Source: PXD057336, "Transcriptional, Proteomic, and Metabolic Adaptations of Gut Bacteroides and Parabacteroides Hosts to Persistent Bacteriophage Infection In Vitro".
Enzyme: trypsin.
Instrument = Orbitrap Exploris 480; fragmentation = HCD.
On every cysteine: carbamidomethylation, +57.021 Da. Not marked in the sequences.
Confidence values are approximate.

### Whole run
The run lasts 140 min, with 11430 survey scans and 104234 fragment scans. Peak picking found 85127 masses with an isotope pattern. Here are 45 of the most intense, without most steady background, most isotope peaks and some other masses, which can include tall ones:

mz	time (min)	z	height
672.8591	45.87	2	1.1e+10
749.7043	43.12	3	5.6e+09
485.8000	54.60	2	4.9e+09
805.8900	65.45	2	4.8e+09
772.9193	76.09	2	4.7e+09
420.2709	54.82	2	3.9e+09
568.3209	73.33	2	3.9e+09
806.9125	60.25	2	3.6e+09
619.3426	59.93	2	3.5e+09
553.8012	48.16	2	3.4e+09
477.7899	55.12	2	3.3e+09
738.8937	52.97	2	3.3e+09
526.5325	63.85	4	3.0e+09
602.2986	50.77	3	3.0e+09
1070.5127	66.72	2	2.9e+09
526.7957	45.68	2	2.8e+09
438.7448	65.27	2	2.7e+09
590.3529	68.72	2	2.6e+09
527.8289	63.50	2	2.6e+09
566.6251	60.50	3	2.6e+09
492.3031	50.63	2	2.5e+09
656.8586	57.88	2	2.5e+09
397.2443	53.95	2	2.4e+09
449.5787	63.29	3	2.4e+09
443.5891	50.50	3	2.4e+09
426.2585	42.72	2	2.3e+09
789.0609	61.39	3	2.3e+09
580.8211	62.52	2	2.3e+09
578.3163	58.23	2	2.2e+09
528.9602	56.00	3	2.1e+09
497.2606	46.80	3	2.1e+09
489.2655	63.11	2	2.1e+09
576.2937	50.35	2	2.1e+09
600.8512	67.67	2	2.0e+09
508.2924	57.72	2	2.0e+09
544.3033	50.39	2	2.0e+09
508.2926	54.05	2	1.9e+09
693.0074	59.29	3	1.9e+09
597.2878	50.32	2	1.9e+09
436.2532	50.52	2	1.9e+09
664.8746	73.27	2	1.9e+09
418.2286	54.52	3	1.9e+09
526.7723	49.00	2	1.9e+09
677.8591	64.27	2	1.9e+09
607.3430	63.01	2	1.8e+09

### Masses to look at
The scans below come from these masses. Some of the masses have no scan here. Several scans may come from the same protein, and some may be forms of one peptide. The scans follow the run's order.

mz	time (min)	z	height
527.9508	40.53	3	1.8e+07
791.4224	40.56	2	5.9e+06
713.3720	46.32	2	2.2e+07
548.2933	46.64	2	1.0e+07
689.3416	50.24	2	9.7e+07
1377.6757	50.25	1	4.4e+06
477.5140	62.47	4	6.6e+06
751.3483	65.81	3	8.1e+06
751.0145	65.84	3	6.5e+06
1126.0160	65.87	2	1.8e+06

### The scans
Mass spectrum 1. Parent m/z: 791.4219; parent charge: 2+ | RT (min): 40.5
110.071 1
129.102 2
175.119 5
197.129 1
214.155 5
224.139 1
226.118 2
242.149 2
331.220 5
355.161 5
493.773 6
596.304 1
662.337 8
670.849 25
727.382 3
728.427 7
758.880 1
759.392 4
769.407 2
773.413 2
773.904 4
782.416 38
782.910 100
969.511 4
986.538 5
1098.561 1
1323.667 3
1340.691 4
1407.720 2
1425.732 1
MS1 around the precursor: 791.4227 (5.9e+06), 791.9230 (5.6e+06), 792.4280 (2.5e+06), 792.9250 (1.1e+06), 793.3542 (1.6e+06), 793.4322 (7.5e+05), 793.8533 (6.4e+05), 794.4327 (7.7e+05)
Fragment assignments:
- p-17^2, 782.910
- p-18^2, 782.416
- y11^2, 670.849
- y11-17^2, 662.337
- y8^2, 493.773
- y1, 175.119
- a2, 214.155
- y8, 986.538
- internal PQE, 355.161
- y2, 331.220
- y8-17, 969.511
- y11, 1340.691
- y11-17, 1323.667
- b2, 242.149
- internal PQ, 226.118
- b12, 1407.720
- internal PV, 197.129
- b5, 596.304
- b2-18, 224.139
- y9-17, 1098.561
Match: QLPQEPVQTTERR
Match confidence: 90%

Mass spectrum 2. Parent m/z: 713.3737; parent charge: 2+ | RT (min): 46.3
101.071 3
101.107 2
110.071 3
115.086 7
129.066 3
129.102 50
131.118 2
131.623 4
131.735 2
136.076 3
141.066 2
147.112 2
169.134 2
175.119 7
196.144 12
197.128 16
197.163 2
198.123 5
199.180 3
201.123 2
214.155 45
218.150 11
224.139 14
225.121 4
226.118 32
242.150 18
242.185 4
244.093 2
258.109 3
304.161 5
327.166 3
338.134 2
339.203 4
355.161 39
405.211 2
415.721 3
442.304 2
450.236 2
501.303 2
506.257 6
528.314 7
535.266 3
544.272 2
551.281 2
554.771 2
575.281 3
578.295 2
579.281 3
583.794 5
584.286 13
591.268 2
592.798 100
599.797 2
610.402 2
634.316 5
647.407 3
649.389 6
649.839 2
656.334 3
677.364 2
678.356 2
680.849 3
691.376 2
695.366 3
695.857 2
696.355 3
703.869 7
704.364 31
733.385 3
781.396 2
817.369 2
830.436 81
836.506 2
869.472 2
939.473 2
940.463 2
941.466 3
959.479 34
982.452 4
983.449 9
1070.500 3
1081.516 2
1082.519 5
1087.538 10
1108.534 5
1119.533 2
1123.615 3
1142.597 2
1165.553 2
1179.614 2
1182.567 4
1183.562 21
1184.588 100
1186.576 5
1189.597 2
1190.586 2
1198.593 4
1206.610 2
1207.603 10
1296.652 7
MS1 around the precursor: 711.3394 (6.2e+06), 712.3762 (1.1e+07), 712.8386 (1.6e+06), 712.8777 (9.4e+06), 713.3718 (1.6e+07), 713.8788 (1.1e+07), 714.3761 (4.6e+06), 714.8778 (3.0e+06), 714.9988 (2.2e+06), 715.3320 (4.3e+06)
Against scan 1, the neutral mass is about 156.10 Da lighter. Shared peaks include scan 1's b2 and y1. Shifted by that mass, divided by the ion's charge: scan 1's y8 to 830.436 (y7 here), y8^2 to 415.721 (y7^2 here), y11 to 1184.588 (y10 here), y11^2 to 592.798 (y10^2 here).
Fragment assignments:
- y10, 1184.588
- y10^2, 592.798
- y7, 830.436
- a2, 214.155
- internal PQE, 355.161
- y8, 959.479
- internal PQ, 226.118
- p-18^2, 704.364
- b2, 242.150
- internal PV, 197.128
- b2-18, 224.139
- y10-17^2, 584.286
- y9, 1087.538
- y1, 175.119
- y4, 506.257
- y10-18^2, 583.794
- y5, 634.316
- internal PQ-28, 198.123
- y2, 304.161
- b2-17, 225.121
- b3, 339.203
- y9-17, 1070.500
- y7^2, 415.721
- y9-18^2, 535.266
- internal QE, 258.109
- y6, 733.385
- y8-18, 941.466
- b5-17, 579.281
- a1, 101.071
- y9^2, 544.272
- y3, 405.211
- b4-17, 450.236
- internal PV-28, 169.134
- b5-18, 578.295
- internal PQEPV, 551.281
Match: QLPQEPVQTTER
Match confidence: 99%
Likely also present: KLTVSDEYNGVKA (2+), giving y2 218.150, b2 242.185, b4 442.304, y9 982.452, y10 1081.516, y11 1182.567

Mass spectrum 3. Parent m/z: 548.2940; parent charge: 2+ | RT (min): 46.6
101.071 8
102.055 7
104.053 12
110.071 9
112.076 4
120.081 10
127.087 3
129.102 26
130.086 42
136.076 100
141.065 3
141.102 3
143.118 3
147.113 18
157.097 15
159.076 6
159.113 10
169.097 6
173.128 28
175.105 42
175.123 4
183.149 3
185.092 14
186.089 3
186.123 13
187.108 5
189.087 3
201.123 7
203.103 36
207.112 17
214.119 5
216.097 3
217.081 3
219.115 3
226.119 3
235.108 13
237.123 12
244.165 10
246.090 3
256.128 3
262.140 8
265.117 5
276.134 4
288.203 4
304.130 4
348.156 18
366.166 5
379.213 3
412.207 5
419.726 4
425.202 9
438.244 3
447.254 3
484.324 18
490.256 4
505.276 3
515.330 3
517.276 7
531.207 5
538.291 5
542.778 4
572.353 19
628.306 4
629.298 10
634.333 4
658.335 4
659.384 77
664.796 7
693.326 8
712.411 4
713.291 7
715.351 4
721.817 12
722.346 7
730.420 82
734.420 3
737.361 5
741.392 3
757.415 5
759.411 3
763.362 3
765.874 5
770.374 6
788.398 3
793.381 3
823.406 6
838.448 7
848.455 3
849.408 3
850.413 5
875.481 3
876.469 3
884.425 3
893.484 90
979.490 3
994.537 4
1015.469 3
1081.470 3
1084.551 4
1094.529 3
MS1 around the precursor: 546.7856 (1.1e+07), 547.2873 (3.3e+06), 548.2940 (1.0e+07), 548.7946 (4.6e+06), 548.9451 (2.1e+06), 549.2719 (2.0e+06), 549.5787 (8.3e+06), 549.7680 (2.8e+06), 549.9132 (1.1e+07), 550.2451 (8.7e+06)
Fragment assignments:
- imm. Y, 136.076
- y8, 893.484
- y7, 730.420
- y6, 659.384
- a2, 175.105
- b2, 203.103
- y5, 572.353
- b3-18, 348.156
- internal YA-28, 207.112
- b2-18, 185.092
- internal YA, 235.108
- internal TY-28, 237.123
- internal AS, 159.076
- b3, 366.166
- internal TY, 265.117
- y2, 288.203
- y9, 994.537
- y7-18, 712.411
- internal ASG, 216.097
- y4, 515.330
- y8-18, 875.481
- y8-18^2, 438.244
- internal AS-18, 141.065
Match: TTYASGNIIR
Match confidence: 98%

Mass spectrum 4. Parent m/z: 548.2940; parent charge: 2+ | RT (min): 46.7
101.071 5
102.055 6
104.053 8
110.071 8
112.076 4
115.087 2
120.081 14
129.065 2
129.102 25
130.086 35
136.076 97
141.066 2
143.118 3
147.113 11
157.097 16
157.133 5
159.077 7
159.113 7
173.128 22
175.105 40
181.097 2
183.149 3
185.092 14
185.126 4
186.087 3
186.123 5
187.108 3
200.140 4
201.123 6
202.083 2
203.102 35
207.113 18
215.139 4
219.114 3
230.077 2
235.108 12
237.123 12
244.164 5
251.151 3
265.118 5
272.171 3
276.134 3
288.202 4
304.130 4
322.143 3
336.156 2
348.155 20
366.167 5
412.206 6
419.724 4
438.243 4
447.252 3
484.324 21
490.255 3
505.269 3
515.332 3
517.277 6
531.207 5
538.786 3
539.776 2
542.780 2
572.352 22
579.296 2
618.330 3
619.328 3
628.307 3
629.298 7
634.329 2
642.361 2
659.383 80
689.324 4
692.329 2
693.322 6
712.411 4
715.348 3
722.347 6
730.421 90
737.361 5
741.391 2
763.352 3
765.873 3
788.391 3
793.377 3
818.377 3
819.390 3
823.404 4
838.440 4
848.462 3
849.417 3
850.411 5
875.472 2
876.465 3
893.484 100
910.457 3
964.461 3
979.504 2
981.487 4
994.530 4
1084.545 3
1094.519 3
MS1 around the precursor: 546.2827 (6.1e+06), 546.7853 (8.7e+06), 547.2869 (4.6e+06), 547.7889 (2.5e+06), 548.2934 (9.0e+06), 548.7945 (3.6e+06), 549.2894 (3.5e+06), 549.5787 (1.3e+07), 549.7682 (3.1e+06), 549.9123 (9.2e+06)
Same precursor as scan 3 and at about the same time. The peaks in common include scan 3's b3, y2, y4, y5, y6, y7, y8 and y9.
Fragment assignments:
- y8, 893.484
- imm. Y, 136.076
- y7, 730.421
- y6, 659.383
- a2, 175.105
- b2, 203.102
- y5, 572.352
- b3-18, 348.155
- internal YA-28, 207.113
- b2-18, 185.092
- internal YA, 235.108
- internal TY-28, 237.123
- internal AS, 159.077
- b3, 366.167
- internal TY, 265.118
- y2, 288.202
- y9, 994.530
- y7-18, 712.411
- y8-18^2, 438.243
- y4, 515.332
- y8-17, 876.465
- internal AS-18, 141.066
- internal TYA, 336.156
- y8-18, 875.472
- p-17^2, 539.776
- y6-17, 642.361
Match: TTYASGNIIR
Match confidence: 98%

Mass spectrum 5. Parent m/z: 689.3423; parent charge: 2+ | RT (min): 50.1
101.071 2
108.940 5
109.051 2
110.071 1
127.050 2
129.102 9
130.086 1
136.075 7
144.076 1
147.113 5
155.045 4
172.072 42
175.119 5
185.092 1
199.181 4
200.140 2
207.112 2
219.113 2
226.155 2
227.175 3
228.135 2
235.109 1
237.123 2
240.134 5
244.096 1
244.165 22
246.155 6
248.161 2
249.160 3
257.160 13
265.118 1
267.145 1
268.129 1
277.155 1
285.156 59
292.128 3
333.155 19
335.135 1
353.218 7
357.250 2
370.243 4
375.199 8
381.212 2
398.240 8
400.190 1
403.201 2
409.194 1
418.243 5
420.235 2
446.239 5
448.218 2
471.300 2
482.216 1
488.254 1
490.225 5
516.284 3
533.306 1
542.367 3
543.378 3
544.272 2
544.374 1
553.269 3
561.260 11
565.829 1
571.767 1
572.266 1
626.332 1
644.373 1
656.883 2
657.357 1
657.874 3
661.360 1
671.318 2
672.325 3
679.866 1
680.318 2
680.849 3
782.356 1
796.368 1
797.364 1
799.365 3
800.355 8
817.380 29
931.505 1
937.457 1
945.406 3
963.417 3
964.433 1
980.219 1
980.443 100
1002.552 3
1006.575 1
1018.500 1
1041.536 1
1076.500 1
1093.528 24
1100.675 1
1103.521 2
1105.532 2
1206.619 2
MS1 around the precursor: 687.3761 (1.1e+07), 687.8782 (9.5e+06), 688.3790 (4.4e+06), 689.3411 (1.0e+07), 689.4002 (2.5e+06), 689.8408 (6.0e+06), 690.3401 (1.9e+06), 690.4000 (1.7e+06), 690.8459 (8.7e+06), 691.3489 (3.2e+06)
Fragment assignments:
- y8, 980.443
- b3, 285.156
- b2, 172.072
- y7, 817.380
- y9, 1093.528
- a3, 257.160
- y5, 561.260
- b4, 398.240
- y3, 375.199
- y7-17, 800.355
- imm. Y, 136.075
- y2, 246.155
- y4, 490.225
- y1, 175.119
- internal LI-28, 199.181
- b2-17, 155.045
- a4, 370.243
- y8-17, 963.417
- y7-18, 799.365
- internal YQ, 292.128
- internal LI, 227.175
- internal IY-28, 249.160
- b4-17, 381.212
- b5-17, 544.272
- internal NL-28, 200.140
- imm. Q, 101.071
- y10, 1206.619
- internal NL, 228.135
- y9-17, 1076.500
- b3-17, 268.129
- y8-17^2, 482.216
- internal IY, 277.155
- y7^2, 409.194
- a2, 144.076
- b3-18, 267.145
- y7-18^2, 400.190
Match: GNLIYQQADEAR
Match confidence: 99%

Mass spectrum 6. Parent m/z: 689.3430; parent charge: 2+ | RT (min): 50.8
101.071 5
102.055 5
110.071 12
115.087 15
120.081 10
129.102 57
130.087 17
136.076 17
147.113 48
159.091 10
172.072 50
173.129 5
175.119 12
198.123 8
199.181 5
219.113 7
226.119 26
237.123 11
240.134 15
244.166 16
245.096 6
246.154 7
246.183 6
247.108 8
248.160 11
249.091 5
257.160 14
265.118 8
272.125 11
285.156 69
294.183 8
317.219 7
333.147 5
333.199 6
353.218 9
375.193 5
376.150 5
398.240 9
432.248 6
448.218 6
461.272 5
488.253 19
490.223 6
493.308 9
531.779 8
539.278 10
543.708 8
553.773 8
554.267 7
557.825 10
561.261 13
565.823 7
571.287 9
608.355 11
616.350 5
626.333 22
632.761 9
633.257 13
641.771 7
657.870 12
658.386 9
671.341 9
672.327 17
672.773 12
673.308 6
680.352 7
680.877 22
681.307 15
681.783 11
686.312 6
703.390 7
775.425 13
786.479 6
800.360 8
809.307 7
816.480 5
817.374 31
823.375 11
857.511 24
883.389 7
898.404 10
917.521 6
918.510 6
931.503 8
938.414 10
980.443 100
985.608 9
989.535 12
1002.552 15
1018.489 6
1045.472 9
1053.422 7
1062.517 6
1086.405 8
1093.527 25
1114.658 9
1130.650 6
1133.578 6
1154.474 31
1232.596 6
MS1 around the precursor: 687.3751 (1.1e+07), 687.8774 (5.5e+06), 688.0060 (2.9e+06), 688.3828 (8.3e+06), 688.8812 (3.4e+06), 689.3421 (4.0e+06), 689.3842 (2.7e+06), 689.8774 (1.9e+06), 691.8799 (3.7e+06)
Same precursor as scan 5. Shared peaks include that scan's b4, y1, y2, y4, y5, y7, y8 and y9.
Fragment assignments:
- y8, 980.443
- b3, 285.156
- b2, 172.072
- y7, 817.374
- y9, 1093.527
- imm. Y, 136.076
- a3, 257.160
- y5, 561.261
- y1, 175.119
- b4, 398.240
- y7-17, 800.360
- y2, 246.154
- y4, 490.223
- imm. E, 102.055
- imm. Q, 101.071
Match: GNLIYQQADEAR
Match confidence: 99%
Likely also present: YTEKAQLLDAVK (2+), giving y1 147.113, y2 246.183, b2 265.118, y3 317.219, y4 432.248, y8 857.511, y9 985.608, b10 1133.578

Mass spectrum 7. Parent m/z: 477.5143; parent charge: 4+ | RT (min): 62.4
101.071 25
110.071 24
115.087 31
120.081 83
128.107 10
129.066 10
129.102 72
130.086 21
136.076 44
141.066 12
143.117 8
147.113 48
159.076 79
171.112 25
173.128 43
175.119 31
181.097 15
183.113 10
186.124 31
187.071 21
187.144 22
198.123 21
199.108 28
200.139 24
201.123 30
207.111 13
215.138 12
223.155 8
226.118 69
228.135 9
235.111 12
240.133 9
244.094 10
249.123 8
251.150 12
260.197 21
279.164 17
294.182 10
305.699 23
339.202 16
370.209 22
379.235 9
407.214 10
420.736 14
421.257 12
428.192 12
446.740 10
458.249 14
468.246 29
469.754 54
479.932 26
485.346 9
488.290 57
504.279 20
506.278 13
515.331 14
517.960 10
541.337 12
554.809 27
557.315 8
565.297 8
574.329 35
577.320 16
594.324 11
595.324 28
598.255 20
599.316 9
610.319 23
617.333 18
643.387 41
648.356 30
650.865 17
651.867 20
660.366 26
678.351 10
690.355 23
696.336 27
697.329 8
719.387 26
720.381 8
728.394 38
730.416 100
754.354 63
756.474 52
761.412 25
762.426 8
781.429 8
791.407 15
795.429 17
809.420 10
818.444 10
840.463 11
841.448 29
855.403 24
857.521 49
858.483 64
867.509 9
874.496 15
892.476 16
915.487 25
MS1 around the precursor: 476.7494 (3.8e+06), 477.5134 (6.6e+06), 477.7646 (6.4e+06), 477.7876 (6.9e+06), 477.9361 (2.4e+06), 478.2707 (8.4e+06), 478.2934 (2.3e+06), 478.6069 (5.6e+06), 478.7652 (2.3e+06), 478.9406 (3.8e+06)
Fragment assignments:
- a2, 159.076
- y17^3, 574.329
- y1, 175.119
- y14^3, 479.932
- y6, 660.366
- y14^2, 719.387
- y9, 915.487
- imm. H, 110.071
- b2, 187.071
- y4, 504.279
- y13^2, 650.865
- y9^2, 458.249
- y12^2, 594.324
- b3, 244.094
- y8, 818.444
Match: DAGLLHISGKPSAGVSLER
Match confidence: 99%
Likely also present: IGKEIPFATDTLK (3+), giving y1 147.113, b2 171.112, y2 260.197, b5 541.337, y5 577.320, y6 648.356, y7 795.429, y8 892.476

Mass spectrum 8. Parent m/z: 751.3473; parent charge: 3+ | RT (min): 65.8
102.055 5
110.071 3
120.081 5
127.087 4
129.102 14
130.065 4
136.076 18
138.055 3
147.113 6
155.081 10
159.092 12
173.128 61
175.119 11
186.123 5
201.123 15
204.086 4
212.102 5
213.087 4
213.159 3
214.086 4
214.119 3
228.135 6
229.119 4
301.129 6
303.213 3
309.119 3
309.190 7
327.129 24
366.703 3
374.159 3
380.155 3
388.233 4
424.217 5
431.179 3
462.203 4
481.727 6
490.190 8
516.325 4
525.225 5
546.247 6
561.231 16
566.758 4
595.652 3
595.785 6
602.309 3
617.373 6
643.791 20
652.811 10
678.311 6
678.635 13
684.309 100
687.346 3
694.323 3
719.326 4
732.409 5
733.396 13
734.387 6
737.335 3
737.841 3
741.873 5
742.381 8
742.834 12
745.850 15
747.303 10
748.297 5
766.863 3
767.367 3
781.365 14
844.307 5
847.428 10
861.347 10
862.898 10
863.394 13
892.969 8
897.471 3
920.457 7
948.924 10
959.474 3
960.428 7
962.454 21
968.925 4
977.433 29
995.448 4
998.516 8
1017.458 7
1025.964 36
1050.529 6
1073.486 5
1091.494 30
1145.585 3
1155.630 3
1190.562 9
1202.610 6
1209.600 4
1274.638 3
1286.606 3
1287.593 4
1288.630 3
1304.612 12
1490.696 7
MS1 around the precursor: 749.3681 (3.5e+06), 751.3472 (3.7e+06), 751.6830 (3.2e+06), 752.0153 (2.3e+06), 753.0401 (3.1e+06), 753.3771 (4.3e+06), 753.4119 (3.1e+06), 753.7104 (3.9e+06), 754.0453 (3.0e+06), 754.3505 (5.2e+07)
Fragment assignments:
- y18^3, 684.309
- a2, 173.128
- y18^2, 1025.964
- y9, 1091.494
- y17^2, 977.433
- internal PGGD, 327.129
- y8, 962.454
- imm. Y, 136.076
- internal PGGDYA, 561.231
- b2, 201.123
- y12^2, 745.850
- y13^2, 781.365
- y14^2+i, 863.394
- y11, 1304.612
- imm. W, 159.092
- y1, 175.119
- y14^2, 862.898
- internal PG, 155.081
- y11^2, 652.811
- y16^2, 948.924
- y7, 847.428
- y10, 1190.562
- internal PGGDY, 490.190
- y5^2, 309.190
- y12, 1490.696
- y18-17^2, 1017.458
- y10^2, 595.785
- y5, 617.373
- y9^2, 546.247
- y8^2, 481.727
- internal WN, 301.129
- y9-18, 1073.486
- y7^2, 424.217
- internal PGG, 212.102
- internal NV-28, 186.123
- imm. E, 102.055
- y6, 732.409
- y4, 516.325
- internal PG-28, 127.087
- y3, 388.233
- y17-17^2, 968.925
- internal VE, 229.119
- y11-17, 1287.593
- y12-17^2+i, 737.841
- y12-17^2, 737.335
- y11-18, 1286.606
- y6^2, 366.703
- internal NV, 214.119
Match: SLPGGDYAWNVEDDDTKNVR via the M+1 peak
Match confidence: 99%

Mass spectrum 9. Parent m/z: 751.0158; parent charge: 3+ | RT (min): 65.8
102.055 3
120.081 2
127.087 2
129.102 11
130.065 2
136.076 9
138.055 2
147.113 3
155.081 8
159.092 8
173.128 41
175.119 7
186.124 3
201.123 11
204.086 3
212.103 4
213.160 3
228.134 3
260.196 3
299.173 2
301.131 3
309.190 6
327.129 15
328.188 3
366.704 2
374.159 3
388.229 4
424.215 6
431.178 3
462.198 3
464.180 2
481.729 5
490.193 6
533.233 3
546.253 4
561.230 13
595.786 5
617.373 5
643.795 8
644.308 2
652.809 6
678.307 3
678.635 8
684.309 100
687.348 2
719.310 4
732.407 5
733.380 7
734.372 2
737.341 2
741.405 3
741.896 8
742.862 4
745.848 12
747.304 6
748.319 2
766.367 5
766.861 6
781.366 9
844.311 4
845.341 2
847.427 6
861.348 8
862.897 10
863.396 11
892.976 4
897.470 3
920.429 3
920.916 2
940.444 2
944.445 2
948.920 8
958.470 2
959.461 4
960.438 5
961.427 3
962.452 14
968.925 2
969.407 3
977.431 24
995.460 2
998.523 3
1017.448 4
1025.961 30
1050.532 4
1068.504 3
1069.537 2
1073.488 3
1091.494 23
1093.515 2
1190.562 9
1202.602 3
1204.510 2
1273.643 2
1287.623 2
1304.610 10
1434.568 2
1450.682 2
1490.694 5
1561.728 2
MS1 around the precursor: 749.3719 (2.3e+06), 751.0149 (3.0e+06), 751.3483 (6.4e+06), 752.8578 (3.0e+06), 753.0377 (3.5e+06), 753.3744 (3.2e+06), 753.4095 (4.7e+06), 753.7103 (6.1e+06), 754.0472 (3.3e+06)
Fragment assignments:
- y18^3, 684.309
- a2, 173.128
- y18^2, 1025.961
- y17^2, 977.431
- y9, 1091.494
- internal PGGD, 327.129
- y8, 962.452
- internal PGGDYA, 561.230
- y12^2, 745.848
- b2, 201.123
- y14^2+i, 863.396
- y11, 1304.610
- y14^2, 862.897
- y13^2, 781.366
- imm. Y, 136.076
- y10, 1190.562
- internal PG, 155.081
- y16^2, 948.920
- imm. W, 159.092
- y11-18^2, 643.795
- y1, 175.119
- y7, 847.427
- internal PGGDY, 490.193
- y11^2, 652.809
- y5^2, 309.190
- y7^2, 424.215
- y6, 732.407
- y12, 1490.694
- y5, 617.373
- y10^2, 595.786
- y8^2, 481.729
- y3, 388.229
- y18-17^2, 1017.448
- y9^2, 546.253
- internal PGG, 212.103
- y9-18, 1073.488
- imm. E, 102.055
- internal WN, 301.131
- internal PG-28, 127.087
- y12-17^2, 737.341
- y6^2, 366.704
- y8-18, 944.445
- y13, 1561.728
- y17-17^2, 968.925
Match: SLPGGDYAWNVEDDDTKNVR
Match confidence: 99%

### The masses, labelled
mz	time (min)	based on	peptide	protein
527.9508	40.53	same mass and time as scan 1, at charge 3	QLPQEPVQTTERR	Insulinase family protein (A0AAQ0LMH3)
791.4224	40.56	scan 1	QLPQEPVQTTERR	Insulinase family protein (A0AAQ0LMH3)
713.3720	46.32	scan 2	QLPQEPVQTTER	Insulinase family protein (A0AAQ0LMH3)
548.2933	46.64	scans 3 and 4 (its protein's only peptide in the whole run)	TTYASGNIIR	DUF1735 domain-containing protein (A0AAQ0LMK7) (rests on one peptide)
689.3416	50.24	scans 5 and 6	GNLIYQQADEAR	Lipoprotein (A0A3E4L333)
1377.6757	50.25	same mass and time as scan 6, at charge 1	GNLIYQQADEAR	Lipoprotein (A0A3E4L333)
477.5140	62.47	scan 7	DAGLLHISGKPSAGVSLER	Insulinase family protein (A0AAQ0LMH3)
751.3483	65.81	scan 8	SLPGGDYAWNVEDDDTKNVR via the M+1 peak	Lipoprotein (A0A3E4L333)
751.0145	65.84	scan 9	SLPGGDYAWNVEDDDTKNVR	Lipoprotein (A0A3E4L333)
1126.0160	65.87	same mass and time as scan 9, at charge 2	SLPGGDYAWNVEDDDTKNVR	Lipoprotein (A0A3E4L333)

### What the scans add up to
- Scans 1, 2 and 7: 3 peptides of Insulinase family protein (DWX27_10750, A0AAQ0LMH3, Bacteroides intestinalis). These scans cover residues 218-230 and 297-315 of its 411 residues.
- Scans 5, 6, 8 and 9: 2 peptides of Lipoprotein (DWX27_18120, A0A3E4L333, Bacteroides intestinalis). These scans cover residues 106-125 and 137-148 of its 148 residues.